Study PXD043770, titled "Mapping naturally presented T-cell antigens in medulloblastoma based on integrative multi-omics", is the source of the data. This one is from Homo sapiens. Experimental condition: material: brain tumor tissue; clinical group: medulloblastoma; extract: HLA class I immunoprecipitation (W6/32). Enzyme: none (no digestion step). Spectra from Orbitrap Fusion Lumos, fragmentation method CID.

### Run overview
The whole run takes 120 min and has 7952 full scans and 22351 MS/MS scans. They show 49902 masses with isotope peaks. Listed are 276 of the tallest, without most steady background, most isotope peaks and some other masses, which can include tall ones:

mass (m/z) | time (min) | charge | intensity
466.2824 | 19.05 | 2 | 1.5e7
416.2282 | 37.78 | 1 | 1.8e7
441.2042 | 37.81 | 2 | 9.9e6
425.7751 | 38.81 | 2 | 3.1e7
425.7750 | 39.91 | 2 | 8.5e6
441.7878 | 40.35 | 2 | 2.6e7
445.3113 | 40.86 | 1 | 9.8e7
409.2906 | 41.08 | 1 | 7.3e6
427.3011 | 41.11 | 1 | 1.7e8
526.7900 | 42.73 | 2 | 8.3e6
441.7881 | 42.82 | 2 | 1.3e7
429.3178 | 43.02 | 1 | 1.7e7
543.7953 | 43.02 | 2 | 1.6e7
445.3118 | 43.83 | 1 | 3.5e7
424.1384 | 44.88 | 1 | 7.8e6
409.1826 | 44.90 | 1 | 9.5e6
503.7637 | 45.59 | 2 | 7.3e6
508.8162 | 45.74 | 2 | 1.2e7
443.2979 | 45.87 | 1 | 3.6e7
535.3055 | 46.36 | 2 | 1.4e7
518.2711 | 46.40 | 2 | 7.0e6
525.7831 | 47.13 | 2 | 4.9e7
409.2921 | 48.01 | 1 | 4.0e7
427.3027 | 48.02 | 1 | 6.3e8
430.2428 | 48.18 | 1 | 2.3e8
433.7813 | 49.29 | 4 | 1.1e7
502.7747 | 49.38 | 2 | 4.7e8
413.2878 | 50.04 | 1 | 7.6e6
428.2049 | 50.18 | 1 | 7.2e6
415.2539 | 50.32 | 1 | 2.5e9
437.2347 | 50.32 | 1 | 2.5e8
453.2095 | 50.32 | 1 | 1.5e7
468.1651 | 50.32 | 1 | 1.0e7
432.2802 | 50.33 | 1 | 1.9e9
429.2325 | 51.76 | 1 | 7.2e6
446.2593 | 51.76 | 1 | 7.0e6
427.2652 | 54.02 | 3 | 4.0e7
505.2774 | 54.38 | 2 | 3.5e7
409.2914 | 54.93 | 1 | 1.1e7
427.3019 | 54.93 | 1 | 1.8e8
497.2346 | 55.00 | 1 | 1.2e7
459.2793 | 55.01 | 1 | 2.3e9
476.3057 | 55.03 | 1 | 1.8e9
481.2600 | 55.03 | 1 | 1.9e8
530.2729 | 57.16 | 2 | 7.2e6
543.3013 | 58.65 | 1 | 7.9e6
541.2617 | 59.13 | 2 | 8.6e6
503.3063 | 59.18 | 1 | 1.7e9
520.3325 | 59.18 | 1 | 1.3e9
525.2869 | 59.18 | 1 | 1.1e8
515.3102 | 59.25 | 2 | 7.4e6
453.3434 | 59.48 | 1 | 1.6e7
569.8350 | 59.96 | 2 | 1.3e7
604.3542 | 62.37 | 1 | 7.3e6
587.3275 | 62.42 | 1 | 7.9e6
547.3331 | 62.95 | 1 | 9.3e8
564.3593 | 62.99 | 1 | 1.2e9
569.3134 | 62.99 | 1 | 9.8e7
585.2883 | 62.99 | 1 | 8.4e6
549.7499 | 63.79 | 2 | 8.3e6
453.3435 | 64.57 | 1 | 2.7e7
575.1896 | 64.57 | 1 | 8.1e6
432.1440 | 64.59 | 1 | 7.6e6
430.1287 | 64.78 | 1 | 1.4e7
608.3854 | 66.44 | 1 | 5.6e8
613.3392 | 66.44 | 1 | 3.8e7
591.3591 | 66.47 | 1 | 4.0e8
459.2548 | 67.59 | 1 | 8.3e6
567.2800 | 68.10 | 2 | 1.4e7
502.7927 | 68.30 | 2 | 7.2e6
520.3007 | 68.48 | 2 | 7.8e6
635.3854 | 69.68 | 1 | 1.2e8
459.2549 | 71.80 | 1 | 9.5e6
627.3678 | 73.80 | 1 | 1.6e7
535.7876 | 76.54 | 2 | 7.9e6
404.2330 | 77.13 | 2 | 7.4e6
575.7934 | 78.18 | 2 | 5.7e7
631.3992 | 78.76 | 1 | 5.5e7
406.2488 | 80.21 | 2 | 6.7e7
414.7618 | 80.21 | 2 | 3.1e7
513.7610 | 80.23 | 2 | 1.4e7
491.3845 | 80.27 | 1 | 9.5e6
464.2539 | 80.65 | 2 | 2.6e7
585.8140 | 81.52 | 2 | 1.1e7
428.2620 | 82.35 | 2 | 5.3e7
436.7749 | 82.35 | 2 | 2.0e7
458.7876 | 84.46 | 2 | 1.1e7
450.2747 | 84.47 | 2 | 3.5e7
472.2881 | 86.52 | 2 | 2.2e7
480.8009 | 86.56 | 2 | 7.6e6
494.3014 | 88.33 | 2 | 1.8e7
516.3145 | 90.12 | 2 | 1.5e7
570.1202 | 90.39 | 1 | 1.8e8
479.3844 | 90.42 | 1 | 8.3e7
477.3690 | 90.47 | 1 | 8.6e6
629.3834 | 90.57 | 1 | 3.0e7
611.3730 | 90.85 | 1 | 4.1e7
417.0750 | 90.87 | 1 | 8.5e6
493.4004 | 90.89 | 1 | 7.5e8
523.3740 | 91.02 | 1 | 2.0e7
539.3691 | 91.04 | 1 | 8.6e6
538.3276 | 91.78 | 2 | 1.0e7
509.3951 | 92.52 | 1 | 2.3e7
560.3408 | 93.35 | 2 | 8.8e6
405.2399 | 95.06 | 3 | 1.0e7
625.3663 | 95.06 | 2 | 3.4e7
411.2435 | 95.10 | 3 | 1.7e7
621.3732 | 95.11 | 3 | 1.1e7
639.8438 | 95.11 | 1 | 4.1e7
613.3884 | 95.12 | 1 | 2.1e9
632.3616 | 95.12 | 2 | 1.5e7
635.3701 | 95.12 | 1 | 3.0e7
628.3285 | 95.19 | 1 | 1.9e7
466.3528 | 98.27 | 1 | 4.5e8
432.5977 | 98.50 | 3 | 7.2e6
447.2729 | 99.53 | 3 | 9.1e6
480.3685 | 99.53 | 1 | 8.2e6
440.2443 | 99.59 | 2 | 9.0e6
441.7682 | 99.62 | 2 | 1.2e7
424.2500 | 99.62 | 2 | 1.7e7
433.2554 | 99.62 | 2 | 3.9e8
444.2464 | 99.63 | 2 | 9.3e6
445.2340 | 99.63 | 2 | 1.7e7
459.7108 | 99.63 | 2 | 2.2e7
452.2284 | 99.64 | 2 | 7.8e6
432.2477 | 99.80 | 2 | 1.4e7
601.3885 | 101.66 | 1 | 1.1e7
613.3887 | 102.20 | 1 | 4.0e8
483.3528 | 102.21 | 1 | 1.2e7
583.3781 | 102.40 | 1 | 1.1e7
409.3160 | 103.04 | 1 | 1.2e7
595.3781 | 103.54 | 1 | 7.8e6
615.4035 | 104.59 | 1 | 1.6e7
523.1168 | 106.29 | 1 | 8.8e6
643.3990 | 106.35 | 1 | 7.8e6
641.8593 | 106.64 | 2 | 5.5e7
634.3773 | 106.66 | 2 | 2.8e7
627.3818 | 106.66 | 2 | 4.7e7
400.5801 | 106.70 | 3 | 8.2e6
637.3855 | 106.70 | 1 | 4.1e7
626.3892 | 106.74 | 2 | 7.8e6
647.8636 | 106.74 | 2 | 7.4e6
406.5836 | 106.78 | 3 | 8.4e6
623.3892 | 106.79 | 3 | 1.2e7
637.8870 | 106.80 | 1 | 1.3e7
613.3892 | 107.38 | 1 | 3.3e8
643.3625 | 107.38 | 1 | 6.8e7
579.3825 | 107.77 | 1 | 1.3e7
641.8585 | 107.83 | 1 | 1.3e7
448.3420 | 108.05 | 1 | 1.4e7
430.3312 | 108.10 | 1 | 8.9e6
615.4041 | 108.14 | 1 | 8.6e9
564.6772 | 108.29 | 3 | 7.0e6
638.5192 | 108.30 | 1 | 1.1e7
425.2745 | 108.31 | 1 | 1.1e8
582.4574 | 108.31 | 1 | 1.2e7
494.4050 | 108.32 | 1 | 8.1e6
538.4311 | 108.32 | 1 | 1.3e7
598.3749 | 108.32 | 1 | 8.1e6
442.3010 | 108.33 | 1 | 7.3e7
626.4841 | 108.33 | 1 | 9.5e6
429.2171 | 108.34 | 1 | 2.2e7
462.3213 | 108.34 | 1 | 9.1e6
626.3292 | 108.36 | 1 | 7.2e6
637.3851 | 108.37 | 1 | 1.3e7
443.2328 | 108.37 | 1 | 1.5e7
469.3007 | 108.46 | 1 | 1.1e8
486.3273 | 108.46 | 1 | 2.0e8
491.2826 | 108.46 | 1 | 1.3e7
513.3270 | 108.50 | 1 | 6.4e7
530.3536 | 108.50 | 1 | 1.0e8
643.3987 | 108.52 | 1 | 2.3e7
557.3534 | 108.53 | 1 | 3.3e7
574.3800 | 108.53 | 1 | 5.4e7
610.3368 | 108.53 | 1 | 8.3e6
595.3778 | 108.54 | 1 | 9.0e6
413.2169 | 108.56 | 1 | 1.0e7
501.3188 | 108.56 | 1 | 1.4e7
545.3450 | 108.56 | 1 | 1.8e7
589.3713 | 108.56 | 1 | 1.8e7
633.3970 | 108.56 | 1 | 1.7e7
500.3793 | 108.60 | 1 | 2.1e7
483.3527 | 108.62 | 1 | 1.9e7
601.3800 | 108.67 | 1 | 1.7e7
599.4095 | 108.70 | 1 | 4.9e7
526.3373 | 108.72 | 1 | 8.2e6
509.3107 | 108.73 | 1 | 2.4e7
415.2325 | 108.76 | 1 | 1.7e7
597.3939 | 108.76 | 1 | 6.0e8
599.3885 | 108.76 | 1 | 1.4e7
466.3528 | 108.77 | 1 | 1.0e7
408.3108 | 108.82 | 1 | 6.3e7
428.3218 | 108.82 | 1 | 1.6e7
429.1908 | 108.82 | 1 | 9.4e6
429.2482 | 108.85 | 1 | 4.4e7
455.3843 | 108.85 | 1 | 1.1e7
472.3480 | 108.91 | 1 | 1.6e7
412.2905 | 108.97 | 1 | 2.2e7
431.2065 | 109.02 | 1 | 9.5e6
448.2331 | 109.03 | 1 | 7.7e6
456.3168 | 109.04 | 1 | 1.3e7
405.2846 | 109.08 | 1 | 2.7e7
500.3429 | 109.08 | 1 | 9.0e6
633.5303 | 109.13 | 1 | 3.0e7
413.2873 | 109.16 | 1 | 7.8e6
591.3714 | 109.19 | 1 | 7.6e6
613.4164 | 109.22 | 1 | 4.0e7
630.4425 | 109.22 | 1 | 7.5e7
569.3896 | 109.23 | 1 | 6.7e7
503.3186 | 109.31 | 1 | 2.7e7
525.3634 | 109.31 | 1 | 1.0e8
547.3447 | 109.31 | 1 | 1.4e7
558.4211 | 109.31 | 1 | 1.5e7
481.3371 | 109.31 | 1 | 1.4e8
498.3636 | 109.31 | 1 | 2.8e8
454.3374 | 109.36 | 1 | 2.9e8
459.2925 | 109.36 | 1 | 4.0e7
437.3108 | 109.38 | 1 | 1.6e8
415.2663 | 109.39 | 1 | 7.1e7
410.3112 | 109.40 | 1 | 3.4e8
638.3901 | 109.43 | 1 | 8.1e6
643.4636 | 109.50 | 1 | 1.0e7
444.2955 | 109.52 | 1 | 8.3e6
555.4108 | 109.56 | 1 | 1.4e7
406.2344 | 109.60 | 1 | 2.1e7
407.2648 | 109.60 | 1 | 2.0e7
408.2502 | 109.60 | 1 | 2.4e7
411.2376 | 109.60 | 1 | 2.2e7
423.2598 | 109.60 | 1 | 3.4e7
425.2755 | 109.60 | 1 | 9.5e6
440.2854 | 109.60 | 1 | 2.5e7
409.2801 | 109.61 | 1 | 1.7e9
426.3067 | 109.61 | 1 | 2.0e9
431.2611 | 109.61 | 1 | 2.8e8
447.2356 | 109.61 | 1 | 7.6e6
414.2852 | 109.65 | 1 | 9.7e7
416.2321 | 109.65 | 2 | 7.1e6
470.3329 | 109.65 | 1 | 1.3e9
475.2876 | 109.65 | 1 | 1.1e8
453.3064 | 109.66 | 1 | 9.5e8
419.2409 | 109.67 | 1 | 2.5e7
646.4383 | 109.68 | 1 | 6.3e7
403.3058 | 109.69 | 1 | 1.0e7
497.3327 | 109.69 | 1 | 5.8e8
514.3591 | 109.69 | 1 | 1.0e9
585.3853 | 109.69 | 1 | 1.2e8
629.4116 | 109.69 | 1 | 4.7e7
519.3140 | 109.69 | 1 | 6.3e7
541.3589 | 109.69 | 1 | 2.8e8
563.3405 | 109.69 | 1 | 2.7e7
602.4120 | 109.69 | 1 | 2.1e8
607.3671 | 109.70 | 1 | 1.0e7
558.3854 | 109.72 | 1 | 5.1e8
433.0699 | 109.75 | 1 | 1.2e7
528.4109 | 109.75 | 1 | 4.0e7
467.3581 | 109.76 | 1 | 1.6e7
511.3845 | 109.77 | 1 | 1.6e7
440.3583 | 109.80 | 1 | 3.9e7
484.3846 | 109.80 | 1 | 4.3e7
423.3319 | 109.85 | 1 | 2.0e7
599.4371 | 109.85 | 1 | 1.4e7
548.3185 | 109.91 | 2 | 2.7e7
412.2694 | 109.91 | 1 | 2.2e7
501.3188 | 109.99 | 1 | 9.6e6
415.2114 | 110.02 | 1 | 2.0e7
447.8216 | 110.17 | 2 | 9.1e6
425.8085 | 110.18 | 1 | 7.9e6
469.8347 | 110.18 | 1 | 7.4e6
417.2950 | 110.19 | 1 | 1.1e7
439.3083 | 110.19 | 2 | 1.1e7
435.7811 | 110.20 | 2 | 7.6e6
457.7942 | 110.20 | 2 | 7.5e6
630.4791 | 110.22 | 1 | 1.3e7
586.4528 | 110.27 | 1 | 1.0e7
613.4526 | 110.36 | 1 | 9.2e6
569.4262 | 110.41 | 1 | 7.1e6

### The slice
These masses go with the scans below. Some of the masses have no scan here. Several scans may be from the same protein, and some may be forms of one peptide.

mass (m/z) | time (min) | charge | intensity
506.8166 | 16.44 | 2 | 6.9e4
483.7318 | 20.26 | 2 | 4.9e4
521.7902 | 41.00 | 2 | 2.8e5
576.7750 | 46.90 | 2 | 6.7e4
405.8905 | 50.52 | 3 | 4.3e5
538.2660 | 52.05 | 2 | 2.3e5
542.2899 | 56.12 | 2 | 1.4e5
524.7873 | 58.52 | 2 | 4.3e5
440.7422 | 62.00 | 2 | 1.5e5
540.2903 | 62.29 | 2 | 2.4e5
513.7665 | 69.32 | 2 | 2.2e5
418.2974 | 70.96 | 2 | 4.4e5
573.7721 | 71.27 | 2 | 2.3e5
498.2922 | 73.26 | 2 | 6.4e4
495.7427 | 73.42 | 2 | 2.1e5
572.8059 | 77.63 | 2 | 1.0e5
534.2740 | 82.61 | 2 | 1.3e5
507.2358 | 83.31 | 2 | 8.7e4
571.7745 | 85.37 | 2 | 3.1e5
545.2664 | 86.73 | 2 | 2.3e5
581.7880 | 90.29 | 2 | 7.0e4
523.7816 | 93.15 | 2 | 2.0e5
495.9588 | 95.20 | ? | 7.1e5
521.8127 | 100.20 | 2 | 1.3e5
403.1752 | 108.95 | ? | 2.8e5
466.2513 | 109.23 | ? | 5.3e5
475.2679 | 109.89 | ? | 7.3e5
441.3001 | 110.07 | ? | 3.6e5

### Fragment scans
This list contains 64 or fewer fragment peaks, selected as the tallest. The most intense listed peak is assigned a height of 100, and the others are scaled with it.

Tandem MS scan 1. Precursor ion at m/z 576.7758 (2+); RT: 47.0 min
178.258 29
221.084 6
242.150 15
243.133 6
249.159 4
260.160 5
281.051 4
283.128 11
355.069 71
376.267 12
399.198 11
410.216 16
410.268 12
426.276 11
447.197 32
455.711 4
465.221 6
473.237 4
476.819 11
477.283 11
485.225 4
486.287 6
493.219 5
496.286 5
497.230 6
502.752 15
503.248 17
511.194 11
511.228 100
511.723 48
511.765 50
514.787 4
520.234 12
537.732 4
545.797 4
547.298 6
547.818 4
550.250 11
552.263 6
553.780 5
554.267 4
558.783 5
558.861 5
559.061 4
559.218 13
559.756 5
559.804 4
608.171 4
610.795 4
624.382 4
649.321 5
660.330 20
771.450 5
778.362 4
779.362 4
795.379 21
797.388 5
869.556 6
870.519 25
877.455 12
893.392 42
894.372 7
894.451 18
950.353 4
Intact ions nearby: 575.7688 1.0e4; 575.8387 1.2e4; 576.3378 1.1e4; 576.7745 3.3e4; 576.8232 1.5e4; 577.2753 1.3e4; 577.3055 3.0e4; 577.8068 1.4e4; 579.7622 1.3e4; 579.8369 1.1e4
Peaks accounted for: 260.160: y2 +QL; 660.330: y5 +RED; 797.388: y6 +H; 399.198: y6(2+); 493.219: b4; 649.321: b5 +R; 778.362: b6 +E; 893.392: b7 +D; 447.197: b7(2+); 511.228: b8(2+) +Q; 242.150: y2-18; 243.133: y2-17; 465.221: a4
Ranked matches: {"[Gln->pyro-Glu]-QPFHREDQL": "firm, 99%"}
From: General transcription and DNA repair factor IIH helicase subunit XPD (ERCC2, P18074)

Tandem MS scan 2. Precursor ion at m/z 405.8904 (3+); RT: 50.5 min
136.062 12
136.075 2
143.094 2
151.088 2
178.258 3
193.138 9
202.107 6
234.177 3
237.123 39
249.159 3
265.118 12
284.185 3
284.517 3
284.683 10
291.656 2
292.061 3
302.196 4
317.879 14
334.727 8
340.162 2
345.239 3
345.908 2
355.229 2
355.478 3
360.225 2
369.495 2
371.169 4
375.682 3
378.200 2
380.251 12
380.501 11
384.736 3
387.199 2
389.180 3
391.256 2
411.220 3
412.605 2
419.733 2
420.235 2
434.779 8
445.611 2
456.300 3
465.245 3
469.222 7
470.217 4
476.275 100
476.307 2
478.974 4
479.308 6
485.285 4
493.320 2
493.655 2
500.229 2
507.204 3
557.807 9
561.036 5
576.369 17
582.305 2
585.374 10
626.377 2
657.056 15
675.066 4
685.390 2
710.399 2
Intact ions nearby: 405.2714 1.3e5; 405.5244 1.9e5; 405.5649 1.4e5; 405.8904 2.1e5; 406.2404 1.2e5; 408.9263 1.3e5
Peaks accounted for: 469.222: y3 +FRM[Oxidation]; 582.305: y4 +I; 291.656: y4(2+); 710.399: y5 +K; 419.733: y6(2+) +Q; 476.275: y7(2+) +I; 557.807: y8(2+) +Y; 265.118: b2 +TY; 378.200: b3 +I; 411.220: y6-17(2+); 237.123: a2; 136.075: immonium Y
Ranked matches: {"TYIQKIFRM[Oxidation]": "firm, 99%"}
From: Peroxisomal acyl-coenzyme A oxidase 3 (ACOX3, O15254)

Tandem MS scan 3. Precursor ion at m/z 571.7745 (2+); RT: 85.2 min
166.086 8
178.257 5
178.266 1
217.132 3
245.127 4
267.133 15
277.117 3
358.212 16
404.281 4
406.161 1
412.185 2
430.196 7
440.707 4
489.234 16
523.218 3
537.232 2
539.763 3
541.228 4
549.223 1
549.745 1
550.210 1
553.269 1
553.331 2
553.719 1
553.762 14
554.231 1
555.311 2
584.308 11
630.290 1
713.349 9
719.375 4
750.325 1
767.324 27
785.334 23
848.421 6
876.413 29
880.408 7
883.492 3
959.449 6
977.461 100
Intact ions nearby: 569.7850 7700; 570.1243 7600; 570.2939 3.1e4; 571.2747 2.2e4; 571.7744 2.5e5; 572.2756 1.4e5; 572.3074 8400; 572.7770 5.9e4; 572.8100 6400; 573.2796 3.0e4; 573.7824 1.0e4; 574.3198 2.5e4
Peaks accounted for: 166.086: y1 +F; 267.133: y2 +T; 430.196: y3 +Y; 785.334: y6 +PEE; 245.127: b2 +FP; 358.212: b3 +I; 584.308: b5 +PE; 713.349: b6 +E; 876.413: b7 +Y; 977.461: b8 +T; 412.185: y3-18; 541.228: y4-18; 767.324: y6-18; 880.408: y7-18; 959.449: b8-18; 217.132: a2; 848.421: a7
Ranked matches: {"FPIPEEYTF": "firm, 98%"}
From: Heterogeneous nuclear ribonucleoprotein U (HNRNPU, Q00839)

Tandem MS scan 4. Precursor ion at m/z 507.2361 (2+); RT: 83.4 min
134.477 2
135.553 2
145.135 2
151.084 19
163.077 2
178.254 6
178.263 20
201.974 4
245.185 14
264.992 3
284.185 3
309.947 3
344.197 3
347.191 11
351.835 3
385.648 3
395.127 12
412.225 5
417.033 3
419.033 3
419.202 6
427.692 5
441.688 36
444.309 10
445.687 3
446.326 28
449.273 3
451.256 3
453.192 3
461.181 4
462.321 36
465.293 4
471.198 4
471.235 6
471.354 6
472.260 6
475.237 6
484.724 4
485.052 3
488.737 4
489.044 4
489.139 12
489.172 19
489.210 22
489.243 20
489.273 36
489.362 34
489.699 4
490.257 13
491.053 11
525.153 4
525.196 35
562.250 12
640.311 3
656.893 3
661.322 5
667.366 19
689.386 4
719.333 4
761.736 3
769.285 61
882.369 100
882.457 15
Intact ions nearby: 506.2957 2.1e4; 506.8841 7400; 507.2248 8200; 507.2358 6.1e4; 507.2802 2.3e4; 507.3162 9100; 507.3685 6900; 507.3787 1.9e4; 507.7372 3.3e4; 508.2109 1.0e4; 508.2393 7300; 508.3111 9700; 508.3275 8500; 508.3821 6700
Peaks accounted for: 245.185: y2 +LL; 489.273: y4 +PM[Oxidation]; 719.333: y6 +DD; 525.196: b4; 769.285: b6 +PM[Oxidation]; 882.369: b7 +L; 475.237: parent-64(2+)
Ranked matches: {"FFDDPM[Oxidation]LL": "firm, 98%"}
From: 116 kDa U5 small nuclear ribonucleoprotein component (EFTUD2, Q15029)

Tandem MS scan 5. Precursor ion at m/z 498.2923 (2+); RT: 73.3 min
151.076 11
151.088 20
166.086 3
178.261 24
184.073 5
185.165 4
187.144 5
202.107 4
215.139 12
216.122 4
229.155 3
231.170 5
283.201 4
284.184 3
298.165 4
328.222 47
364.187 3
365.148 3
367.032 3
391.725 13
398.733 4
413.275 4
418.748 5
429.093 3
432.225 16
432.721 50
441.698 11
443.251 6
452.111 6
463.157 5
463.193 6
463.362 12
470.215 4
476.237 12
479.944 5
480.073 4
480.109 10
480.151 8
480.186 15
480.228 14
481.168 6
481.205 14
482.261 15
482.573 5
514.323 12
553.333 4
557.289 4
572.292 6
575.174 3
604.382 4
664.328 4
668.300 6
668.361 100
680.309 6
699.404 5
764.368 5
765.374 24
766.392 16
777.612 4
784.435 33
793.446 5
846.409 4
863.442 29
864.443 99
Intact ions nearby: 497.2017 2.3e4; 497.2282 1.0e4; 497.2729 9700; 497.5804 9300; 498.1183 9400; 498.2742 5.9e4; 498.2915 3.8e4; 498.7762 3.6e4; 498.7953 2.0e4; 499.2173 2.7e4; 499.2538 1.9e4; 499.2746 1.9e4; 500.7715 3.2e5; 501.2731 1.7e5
Peaks accounted for: 231.170: y2 +VL; 443.251: y4 +DP; 215.139: b2 +TI; 328.222: b3 +I; 553.333: b5 +PQ; 668.361: b6 +D; 187.144: a2
Ranked matches: {"TIIPQDPVL": "firm, 99%"}
From: Multidrug resistance-associated protein 1 (ABCC1, P33527)

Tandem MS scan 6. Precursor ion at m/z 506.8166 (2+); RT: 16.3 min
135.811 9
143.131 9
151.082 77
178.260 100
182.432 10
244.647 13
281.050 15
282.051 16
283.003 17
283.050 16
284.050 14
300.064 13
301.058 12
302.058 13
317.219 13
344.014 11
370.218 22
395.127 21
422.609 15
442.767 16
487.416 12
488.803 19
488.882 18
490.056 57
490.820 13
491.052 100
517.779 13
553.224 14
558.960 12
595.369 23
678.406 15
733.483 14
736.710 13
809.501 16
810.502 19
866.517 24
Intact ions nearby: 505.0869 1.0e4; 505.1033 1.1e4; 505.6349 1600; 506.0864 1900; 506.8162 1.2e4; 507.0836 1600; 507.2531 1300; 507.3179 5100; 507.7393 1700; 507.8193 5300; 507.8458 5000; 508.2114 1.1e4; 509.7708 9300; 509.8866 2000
Peaks accounted for: 317.219: y3 +IGK; 370.218: b3 +RVN; 595.369: b5 +PK; 809.501: b7 +TI; 866.517: b8 +G; 678.406: b6-18
Ranked matches: {"RVNPKTIGK": "good, 90%"}
From: C-X-C motif chemokine 6 (CXCL6, P80162)

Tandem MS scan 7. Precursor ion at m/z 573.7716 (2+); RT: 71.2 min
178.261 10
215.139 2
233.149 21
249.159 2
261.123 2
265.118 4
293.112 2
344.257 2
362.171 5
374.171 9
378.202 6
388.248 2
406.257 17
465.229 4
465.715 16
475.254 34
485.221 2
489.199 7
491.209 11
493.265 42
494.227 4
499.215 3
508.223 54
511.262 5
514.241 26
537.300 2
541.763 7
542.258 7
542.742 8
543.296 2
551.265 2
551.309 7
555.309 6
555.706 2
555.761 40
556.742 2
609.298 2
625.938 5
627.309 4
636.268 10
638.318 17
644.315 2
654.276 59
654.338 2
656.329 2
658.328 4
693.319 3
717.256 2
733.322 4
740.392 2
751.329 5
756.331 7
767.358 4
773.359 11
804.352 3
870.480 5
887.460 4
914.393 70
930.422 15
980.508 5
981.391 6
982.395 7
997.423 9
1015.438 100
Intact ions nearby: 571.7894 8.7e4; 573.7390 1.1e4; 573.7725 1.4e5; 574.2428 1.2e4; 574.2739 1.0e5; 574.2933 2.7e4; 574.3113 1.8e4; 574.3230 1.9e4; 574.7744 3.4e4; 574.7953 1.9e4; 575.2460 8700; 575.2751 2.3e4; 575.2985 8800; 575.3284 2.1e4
Peaks accounted for: 233.149: y2 +TL; 493.265: y4 +PY; 656.329: y5 +Y; 362.171: b3 +TPY; 491.209: b4 +E; 654.276: b5 +Y; 751.329: b6 +P; 914.393: b7 +Y; 1015.438: b8 +T; 215.139: y2-18; 378.202: y3-18; 475.254: y4-18; 638.318: y5-18; 767.358: y6-18; 930.422: y7-18; 636.268: b5-18; 733.322: b6-18; 997.423: b8-18; 261.123: internal-PY; 265.118: internal-YT; 293.112: internal-YE
Ranked matches: {"TPYEYPYTL": "firm, 98%"}
From: KH domain-containing RNA-binding protein QKI (QKI, Q96PU8)

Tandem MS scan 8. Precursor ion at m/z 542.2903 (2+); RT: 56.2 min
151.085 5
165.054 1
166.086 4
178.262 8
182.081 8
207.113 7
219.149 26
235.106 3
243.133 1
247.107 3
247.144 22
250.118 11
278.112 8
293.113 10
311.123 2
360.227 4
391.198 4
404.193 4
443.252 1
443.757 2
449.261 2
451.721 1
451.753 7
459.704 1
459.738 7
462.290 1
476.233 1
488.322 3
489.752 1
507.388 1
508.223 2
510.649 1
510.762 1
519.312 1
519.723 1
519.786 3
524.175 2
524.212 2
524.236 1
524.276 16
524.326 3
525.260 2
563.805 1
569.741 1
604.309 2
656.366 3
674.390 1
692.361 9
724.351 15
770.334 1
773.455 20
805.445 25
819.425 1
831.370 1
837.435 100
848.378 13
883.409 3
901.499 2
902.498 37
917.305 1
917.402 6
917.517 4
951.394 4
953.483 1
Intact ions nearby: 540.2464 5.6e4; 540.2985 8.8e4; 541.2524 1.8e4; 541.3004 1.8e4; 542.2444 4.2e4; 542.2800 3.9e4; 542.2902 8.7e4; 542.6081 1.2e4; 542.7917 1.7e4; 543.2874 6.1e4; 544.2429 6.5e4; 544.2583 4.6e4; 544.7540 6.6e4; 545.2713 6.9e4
Peaks accounted for: 182.081: y1 +Y; 311.123: y2 +E; 724.351: y6; 837.435: y7 +L; 247.144: b2 +FV; 360.227: b3 +L; 488.322: b4 +K; 674.390: b6 +EG; 773.455: b7 +V; 902.498: b8 +E; 451.753: b8(2+); 293.113: y2-18; 819.425: y7-18; 219.149: a2
Ranked matches: {"FVLKEGVEY": "firm, 99%"}
From: Rho GDP-dissociation inhibitor 1 (ARHGDIA, P52565)

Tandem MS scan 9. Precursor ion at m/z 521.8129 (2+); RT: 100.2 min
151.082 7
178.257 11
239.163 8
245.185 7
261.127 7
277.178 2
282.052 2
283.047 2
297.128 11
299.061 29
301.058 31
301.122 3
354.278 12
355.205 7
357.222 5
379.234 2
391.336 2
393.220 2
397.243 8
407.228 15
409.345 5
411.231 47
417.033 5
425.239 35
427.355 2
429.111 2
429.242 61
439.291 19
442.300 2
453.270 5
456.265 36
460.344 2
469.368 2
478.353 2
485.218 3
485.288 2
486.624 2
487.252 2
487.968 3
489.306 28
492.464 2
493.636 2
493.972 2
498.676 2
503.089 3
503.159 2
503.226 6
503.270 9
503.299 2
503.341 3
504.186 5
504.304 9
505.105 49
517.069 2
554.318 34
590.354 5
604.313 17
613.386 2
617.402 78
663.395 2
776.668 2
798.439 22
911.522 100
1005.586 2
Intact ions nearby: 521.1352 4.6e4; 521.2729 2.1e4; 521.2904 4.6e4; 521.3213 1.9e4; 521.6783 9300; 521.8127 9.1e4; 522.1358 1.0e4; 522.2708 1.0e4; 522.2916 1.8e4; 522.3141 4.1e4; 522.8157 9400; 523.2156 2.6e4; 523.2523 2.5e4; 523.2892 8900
Peaks accounted for: 245.185: y2 +LL; 489.306: y4 +PF; 590.354: y5 +T; 453.270: b4; 554.318: b5 +T; 798.439: b7 +PF; 911.522: b8 +L
Ranked matches: {"IPEITPFLL": "fair, 75%", "IPEITPFLI": "speculative, 25%"}
From: Sodium/potassium-transporting ATPase subunit alpha-2 (ATP1A2, P50993) (or a close relative)

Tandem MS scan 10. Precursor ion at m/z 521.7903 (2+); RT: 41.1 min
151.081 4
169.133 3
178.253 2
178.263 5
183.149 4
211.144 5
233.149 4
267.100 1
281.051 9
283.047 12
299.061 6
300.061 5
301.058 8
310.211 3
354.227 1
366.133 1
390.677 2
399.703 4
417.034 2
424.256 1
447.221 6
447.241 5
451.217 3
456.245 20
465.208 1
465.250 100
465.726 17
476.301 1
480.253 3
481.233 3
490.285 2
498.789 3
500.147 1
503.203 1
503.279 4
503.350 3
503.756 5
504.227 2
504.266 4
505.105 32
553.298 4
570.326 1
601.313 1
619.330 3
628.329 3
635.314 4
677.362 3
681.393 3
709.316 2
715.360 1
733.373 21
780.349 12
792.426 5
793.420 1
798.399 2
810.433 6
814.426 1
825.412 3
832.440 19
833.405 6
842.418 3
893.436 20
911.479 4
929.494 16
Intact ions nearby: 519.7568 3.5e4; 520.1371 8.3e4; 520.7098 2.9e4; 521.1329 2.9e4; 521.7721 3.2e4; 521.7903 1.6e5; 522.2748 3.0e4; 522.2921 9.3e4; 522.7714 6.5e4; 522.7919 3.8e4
Peaks accounted for: 233.149: y2 +TL; 490.285: y4 +KE; 619.330: y5 +E; 733.373: y6 +N; 832.440: y7 +V; 929.494: y8 +P; 465.250: y8(2+); 211.144: b2 +IP; 310.211: b3 +V; 424.256: b4 +N; 553.298: b5 +E; 681.393: b6 +K; 810.433: b7 +E; 911.479: b8 +T; 456.245: b8(2+); 601.313: y5-18; 715.360: y6-18; 814.426: y7-18; 792.426: b7-18; 447.241: b8-18(2+); 183.149: a2
Ranked matches: {"IPVNEKETL": "firm, 99%"}
From: Histone deacetylase complex subunit SAP30L (SAP30L, Q9HAJ7)

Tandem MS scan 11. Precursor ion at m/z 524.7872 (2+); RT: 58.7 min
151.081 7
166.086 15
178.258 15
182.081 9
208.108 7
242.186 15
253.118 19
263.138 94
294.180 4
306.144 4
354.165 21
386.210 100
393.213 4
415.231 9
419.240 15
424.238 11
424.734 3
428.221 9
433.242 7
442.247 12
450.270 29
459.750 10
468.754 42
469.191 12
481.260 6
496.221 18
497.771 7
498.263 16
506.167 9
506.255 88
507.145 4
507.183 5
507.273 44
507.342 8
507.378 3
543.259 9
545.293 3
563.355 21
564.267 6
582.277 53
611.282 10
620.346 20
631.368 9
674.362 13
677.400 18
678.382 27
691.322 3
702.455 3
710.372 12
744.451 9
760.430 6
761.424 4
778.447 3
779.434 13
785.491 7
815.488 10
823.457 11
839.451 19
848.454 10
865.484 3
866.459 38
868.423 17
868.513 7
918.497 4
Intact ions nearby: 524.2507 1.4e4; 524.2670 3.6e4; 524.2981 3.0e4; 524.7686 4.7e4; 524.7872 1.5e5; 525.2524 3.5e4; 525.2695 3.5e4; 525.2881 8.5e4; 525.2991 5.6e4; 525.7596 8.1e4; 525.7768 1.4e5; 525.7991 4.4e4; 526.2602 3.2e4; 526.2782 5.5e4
Peaks accounted for: 166.086: y1 +F; 253.118: y2 +S; 354.165: y3 +T; 469.191: y4 +D; 582.277: y5 +L; 710.372: y6 +K; 823.457: y7 +L; 442.247: b8(2+); 564.267: y5-18; 208.108: b2-18; 450.270: b4-17; 563.355: b5-17; 677.400: b6-18; 678.382: b6-17; 778.447: b7-18; 779.434: b7-17; 865.484: b8-18; 866.459: b8-17; 433.242: b8-18(2+)
Ranked matches: {"QPLKLDTSF": "firm, 99%"}
From: Beclin-1 (BECN1, Q14457)

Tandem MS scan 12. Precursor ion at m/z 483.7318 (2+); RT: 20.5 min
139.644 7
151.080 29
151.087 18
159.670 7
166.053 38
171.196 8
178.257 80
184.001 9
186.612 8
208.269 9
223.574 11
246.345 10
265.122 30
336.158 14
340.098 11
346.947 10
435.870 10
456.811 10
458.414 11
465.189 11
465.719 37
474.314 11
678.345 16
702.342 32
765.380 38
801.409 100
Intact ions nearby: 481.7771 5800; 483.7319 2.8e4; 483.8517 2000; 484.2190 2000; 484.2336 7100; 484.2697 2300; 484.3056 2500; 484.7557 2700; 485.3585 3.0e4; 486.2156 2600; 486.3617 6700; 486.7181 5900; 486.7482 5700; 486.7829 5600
Peaks accounted for: 166.053: y1 +M[Oxidation]; 265.122: y2 +V; 336.158: y3 +A; 678.345: y6 +KDV; 765.380: y7 +S; 702.342: b7; 801.409: b8 +V
Ranked matches: {"NSSKDVAVM[Oxidation]": "firm, 99%"}
From: Coatomer subunit alpha (COPA, P53621)

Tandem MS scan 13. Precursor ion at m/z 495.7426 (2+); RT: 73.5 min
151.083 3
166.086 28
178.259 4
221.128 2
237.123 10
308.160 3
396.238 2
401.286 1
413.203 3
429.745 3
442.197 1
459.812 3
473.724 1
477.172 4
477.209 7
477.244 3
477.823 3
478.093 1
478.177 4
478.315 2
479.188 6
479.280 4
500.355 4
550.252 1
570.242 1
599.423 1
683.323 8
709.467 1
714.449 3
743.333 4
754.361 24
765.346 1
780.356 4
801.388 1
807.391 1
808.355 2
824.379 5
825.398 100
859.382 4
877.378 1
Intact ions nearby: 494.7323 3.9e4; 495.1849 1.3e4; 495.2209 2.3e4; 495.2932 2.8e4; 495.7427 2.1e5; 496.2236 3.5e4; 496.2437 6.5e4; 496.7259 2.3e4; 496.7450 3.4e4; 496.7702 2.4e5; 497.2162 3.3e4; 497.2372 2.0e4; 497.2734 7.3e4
Peaks accounted for: 166.086: y1 +F; 237.123: y2 +A; 308.160: y3 +A; 570.242: b5; 683.323: b6 +L; 754.361: b7 +A; 825.398: b8 +A; 859.382: y8-18; 807.391: b8-18
Ranked matches: {"LPDEDLAAF": "good, 90%", "LEDDPLAAF": "speculative, 10%"}
From: Constitutive coactivator of PPAR-gamma-like protein 2 (FAM120C, Q9NX05)

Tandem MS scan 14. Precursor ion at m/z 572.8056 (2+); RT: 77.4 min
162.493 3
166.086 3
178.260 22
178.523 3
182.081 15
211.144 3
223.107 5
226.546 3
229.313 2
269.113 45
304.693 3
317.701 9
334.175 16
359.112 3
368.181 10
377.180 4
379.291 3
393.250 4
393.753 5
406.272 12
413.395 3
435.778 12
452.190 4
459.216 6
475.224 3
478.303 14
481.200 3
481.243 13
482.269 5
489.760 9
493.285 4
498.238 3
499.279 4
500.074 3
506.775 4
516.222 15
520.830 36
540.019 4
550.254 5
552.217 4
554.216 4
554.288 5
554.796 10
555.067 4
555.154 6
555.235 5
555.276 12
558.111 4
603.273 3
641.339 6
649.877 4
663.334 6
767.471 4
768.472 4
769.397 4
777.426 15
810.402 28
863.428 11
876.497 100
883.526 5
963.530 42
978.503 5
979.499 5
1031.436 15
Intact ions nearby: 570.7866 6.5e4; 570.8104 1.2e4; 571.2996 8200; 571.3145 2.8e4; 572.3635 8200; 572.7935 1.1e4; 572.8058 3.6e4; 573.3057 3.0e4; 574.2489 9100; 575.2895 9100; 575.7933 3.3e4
Peaks accounted for: 182.081: y1 +Y; 269.113: y2 +S; 368.181: y3 +V; 863.428: y8; 211.144: b2 +LP; 777.426: b8; 876.497: b9 +V; 963.530: b10 +S; 334.175: internal-FVS
Ranked matches: {"LPAPGPPFVSY": "firm, 99%"}
From: Protein limb expression 1 homolog (LIX1, Q8N485)

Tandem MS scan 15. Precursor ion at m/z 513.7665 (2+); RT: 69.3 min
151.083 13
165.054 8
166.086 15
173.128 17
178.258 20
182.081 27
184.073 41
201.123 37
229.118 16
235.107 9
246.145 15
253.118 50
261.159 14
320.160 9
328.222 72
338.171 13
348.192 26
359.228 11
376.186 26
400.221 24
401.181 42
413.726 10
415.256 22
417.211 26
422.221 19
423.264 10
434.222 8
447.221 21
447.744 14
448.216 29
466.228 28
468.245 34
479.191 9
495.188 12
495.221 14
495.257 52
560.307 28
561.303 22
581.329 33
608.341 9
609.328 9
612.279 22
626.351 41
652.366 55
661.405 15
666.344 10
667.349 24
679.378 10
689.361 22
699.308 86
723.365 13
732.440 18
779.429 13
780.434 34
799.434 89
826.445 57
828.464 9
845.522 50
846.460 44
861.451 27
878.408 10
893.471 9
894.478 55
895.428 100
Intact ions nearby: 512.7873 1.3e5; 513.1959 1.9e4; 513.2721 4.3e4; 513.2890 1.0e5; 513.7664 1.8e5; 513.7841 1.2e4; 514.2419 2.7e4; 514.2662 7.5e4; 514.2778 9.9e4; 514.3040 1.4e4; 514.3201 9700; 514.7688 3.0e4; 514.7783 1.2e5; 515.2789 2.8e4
Peaks accounted for: 328.222: y3 +PVL; 415.256: y4 +S; 626.351: y6 +PN; 401.181: b3 +WVD; 612.279: b5 +PN; 699.308: b6 +S; 895.428: b8 +PV; 608.341: y6-18; 609.328: y6-17; 723.365: y7-18; 878.408: b8-17; 495.257: internal-PNSPV
Ranked matches: {"WVDPNSPVL": "firm, 99%"}
From: Aldo-keto reductase family 1 member C1 (AKR1C1, Q04828) (or a close relative)
Likely interfering peptide: LPQPTEINL [z=2] - 246.145: y2; 359.228: y3; 666.344: b6; 779.429: b7; 893.471: b8

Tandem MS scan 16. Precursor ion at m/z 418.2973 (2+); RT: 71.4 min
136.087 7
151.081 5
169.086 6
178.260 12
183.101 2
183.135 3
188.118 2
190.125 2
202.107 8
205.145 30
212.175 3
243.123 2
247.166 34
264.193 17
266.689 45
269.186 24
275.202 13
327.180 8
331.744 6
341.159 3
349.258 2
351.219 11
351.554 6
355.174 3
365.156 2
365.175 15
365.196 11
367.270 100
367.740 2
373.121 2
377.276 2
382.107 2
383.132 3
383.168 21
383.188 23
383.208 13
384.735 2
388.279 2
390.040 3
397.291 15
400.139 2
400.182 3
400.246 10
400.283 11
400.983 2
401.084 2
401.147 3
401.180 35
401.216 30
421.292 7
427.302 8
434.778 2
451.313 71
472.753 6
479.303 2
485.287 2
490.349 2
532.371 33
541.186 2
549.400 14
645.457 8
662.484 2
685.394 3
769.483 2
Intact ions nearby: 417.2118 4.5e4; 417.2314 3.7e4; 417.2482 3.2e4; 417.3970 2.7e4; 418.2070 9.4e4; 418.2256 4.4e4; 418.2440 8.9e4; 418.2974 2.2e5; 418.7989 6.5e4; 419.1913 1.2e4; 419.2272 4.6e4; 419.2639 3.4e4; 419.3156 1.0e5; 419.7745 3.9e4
Peaks accounted for: nothing assigned
Ranked matches: no peptide assigned

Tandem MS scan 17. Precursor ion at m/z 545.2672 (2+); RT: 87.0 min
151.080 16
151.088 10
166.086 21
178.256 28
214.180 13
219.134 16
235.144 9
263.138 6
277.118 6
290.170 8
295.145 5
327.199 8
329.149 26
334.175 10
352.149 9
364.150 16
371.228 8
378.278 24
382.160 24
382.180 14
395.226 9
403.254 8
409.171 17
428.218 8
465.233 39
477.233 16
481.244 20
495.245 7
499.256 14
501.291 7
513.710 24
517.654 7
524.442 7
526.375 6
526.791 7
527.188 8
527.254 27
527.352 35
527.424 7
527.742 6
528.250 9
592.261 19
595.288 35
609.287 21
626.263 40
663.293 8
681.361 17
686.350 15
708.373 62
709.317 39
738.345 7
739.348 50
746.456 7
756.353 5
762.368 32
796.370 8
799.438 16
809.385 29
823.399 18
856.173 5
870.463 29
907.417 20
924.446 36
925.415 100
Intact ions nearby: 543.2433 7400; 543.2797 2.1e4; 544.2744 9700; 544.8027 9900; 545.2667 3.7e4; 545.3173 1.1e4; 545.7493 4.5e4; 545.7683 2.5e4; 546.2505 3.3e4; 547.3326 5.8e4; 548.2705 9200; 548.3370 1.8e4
Peaks accounted for: 166.086: y1 +F; 382.160: y3 +DT; 495.245: y4 +L; 609.287: y5 +N; 756.353: y6 +F; 263.138: b2 +VY; 334.175: b3 +A; 481.244: b4 +F; 595.288: b5 +N; 708.373: b6 +L; 823.399: b7 +D; 924.446: b8 +T; 364.150: y3-18; 477.233: y4-18; 592.261: y5-17; 738.345: y6-18; 809.385: y7-18; 907.417: b8-17; 235.144: a2
Ranked matches: {"VYAFNLDTF": "firm, 99%"}
From: Kelch domain-containing protein 4 (KLHDC4, Q8TBB5)
Likely interfering peptide: FFSPM[Oxidation]LGEF [z=2] - 295.145: b2; 352.149: y3; 465.233: y4; 626.263: b5; 709.317: y6; 739.348: b6; 796.370: b7; 925.415: b8

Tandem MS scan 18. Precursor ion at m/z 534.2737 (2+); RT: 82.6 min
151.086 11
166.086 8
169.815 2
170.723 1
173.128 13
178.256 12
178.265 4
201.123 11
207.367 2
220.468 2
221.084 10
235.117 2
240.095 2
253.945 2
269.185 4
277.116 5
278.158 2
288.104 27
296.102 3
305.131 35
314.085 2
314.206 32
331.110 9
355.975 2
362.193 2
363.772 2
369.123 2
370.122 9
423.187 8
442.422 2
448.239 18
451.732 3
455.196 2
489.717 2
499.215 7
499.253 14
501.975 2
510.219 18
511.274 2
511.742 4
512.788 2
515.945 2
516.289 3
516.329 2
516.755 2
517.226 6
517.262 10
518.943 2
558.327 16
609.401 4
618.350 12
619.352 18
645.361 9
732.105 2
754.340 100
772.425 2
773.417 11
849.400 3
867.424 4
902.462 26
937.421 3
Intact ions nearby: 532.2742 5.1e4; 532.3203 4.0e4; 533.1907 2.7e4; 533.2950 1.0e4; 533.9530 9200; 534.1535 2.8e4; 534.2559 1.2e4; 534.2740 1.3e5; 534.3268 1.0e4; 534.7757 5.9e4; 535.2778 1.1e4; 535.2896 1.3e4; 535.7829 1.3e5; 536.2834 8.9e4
Peaks accounted for: 166.086: y1 +F; 423.187: y3 +QE; 510.219: y4 +S; 754.340: y6 +PF; 867.424: y7 +L; 201.123: b2 +TV; 314.206: b3 +L; 558.327: b5 +PF; 645.361: b6 +S; 773.417: b7 +Q; 902.462: b8 +E; 277.116: y2-18; 173.128: a2
Ranked matches: {"TVLPFSQEF": "firm, 99%"}
From: Cytoplasmic FMR1-interacting protein 1 (CYFIP1, Q7L576)

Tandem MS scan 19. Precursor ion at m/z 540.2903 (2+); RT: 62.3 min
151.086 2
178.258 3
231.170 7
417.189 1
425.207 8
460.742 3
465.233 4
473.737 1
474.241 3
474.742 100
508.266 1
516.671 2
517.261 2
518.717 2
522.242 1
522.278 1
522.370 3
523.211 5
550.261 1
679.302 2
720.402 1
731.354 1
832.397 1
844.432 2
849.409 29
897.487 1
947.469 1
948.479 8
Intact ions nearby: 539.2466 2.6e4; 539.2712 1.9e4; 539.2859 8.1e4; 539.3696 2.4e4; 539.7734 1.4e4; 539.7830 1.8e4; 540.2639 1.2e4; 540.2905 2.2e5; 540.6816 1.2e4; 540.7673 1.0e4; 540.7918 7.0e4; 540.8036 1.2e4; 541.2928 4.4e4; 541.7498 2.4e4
Peaks accounted for: 231.170: y2 +VL; 550.261: b5; 679.302: b6 +E; 849.409: b8 +GL; 425.207: b8(2+); 948.479: b9 +V; 474.742: b9(2+)
Ranked matches: {"HPDTVEGLVL": "good, 90%"}
From: Protein NDRG2 (NDRG2, Q9UN36)

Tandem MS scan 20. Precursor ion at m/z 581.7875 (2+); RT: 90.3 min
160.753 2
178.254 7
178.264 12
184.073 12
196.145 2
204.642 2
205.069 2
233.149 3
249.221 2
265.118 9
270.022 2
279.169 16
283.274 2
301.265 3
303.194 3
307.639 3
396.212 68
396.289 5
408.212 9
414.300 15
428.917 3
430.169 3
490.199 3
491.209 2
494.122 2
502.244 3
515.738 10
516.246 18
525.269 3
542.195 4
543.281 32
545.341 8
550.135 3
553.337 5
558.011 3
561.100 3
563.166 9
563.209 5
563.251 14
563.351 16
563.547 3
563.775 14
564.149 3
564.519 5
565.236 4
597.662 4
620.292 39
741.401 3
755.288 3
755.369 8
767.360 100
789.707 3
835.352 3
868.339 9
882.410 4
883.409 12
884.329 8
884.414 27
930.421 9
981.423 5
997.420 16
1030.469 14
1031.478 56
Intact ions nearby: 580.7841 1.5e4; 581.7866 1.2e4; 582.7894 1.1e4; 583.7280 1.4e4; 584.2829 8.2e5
Peaks accounted for: 233.149: y2 +TL; 396.212: y3 +Y; 543.281: y4 +F; 620.292: b5; 767.360: b6 +F; 930.421: b7 +Y; 1031.478: b8 +T; 525.269: y4-18; 265.118: internal-YT
Ranked matches: {"VYDELFYTL": "firm, 99%"}
From: EH domain-containing protein 4 (EHD4, Q9H223)

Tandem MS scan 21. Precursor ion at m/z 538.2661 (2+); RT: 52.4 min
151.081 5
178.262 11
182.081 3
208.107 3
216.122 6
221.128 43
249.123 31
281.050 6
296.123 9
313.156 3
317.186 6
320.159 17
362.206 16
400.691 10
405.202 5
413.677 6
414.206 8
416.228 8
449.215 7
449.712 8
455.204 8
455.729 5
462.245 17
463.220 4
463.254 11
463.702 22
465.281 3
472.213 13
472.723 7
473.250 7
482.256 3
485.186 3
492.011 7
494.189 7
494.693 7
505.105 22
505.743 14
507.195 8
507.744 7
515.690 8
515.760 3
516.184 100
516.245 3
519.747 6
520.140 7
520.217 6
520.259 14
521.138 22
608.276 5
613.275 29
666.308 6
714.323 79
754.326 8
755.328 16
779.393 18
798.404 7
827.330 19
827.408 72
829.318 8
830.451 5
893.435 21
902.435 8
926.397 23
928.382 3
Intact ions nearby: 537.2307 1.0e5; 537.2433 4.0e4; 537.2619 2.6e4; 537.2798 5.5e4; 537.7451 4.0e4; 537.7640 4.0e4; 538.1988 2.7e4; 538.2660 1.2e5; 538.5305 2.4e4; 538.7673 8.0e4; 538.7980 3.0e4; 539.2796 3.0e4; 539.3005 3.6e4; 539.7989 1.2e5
Peaks accounted for: 613.275: y5; 714.323: y6 +T; 827.408: y7 +I; 414.206: y7(2+); 249.123: b2 +TF; 362.206: b3 +I; 463.254: b4 +T; 455.729: b8(2+); 462.245: y4-64; 405.202: y7-18(2+); 221.128: a2
Ranked matches: {"TFITSGM[Oxidation]RF": "firm, 99%"}
From: Phospholipid transfer protein (PLTP, P55058)

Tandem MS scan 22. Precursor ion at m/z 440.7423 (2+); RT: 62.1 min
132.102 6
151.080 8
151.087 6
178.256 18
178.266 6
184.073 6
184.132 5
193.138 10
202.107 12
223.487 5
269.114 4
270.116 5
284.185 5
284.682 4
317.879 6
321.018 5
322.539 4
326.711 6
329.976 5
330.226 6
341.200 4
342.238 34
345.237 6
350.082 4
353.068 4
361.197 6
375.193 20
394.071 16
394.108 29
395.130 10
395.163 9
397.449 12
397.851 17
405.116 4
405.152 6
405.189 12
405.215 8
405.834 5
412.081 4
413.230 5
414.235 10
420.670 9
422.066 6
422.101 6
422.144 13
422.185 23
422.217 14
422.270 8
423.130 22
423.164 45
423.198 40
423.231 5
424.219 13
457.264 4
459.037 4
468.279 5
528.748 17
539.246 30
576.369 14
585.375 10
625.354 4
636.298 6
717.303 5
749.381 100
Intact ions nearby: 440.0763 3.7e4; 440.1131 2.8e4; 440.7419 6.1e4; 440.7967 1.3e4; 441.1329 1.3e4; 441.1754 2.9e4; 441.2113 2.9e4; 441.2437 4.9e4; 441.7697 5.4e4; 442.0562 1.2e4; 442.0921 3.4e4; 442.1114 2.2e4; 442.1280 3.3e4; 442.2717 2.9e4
Peaks accounted for: 132.102: y1 +L; 342.238: y3 +PL; 457.264: y4 +D; 625.354: y6 +PA; 424.219: b5; 539.246: b6 +D; 636.298: b7 +P; 749.381: b8 +L; 151.087: b2-18
Ranked matches: {"APSPADPLL": "firm, 98%"}
From: Cdc42 effector protein 5 (CDC42EP5, Q6NZY7)

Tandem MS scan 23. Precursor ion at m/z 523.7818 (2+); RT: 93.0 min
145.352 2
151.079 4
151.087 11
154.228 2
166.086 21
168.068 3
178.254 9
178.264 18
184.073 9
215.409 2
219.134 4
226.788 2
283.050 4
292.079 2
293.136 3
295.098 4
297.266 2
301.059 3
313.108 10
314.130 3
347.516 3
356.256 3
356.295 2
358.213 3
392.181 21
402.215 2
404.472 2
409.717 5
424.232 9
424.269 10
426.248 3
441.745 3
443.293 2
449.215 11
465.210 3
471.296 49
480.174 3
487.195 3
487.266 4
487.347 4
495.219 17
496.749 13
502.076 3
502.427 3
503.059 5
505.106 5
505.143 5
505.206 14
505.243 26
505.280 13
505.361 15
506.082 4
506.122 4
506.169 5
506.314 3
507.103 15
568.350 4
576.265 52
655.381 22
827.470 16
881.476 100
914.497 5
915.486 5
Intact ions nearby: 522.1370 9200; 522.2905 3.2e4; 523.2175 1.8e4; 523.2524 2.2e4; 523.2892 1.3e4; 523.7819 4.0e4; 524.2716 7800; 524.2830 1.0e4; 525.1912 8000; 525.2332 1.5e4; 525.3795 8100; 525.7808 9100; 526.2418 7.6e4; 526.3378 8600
Peaks accounted for: 166.086: y1 +F; 392.181: y3 +PE; 576.265: y5 +PS; 358.213: b3 +LPF; 471.296: b4 +L; 568.350: b5 +P; 655.381: b6 +S; 881.476: b8 +PE
Ranked matches: {"LPFLPSPEF": "firm, 99%"}
From: Fatty acid hydroxylase domain-containing protein 2 (FAXDC2, Q96IV6)

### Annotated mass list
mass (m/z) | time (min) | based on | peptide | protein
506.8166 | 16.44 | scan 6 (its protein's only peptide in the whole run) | RVNPKTIGK | CXCL6 (rests on one peptide)
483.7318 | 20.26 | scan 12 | NSSKDVAVM[Oxidation] | COPA
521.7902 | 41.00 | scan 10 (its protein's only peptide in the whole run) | IPVNEKETL | SAP30L (rests on one peptide)
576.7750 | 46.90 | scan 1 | [Gln->pyro-Glu]-QPFHREDQL | ERCC2
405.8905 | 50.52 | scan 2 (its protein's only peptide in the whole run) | TYIQKIFRM[Oxidation] | ACOX3 (rests on one peptide)
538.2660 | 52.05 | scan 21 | TFITSGM[Oxidation]RF | PLTP
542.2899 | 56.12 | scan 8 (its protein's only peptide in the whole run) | FVLKEGVEY | ARHGDIA (rests on one peptide)
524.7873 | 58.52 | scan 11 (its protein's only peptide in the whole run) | QPLKLDTSF | BECN1 (rests on one peptide)
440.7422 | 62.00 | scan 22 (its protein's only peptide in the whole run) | APSPADPLL | CDC42EP5 (rests on one peptide)
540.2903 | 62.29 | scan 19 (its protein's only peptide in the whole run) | HPDTVEGLVL | NDRG2 (rests on one peptide)
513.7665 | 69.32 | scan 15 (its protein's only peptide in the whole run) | WVDPNSPVL | AKR1C1 (or a close relative) (rests on one peptide)
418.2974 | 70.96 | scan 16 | unknown | -
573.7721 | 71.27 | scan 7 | TPYEYPYTL | QKI
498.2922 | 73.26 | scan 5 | TIIPQDPVL | ABCC1
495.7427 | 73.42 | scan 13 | LPDEDLAAF | FAM120C
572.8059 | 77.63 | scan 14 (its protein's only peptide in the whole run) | LPAPGPPFVSY | LIX1 (rests on one peptide)
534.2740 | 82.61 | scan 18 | TVLPFSQEF | CYFIP1
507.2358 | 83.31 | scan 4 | FFDDPM[Oxidation]LL | EFTUD2
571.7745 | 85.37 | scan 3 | FPIPEEYTF | HNRNPU
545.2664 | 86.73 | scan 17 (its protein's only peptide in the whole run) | VYAFNLDTF | KLHDC4 (rests on one peptide)
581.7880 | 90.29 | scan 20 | VYDELFYTL | EHD4
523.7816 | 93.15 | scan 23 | LPFLPSPEF | FAXDC2
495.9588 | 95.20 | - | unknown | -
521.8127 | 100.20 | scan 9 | IPEITPFLL (I or L uncertain) | ATP1A2 (or a close relative)
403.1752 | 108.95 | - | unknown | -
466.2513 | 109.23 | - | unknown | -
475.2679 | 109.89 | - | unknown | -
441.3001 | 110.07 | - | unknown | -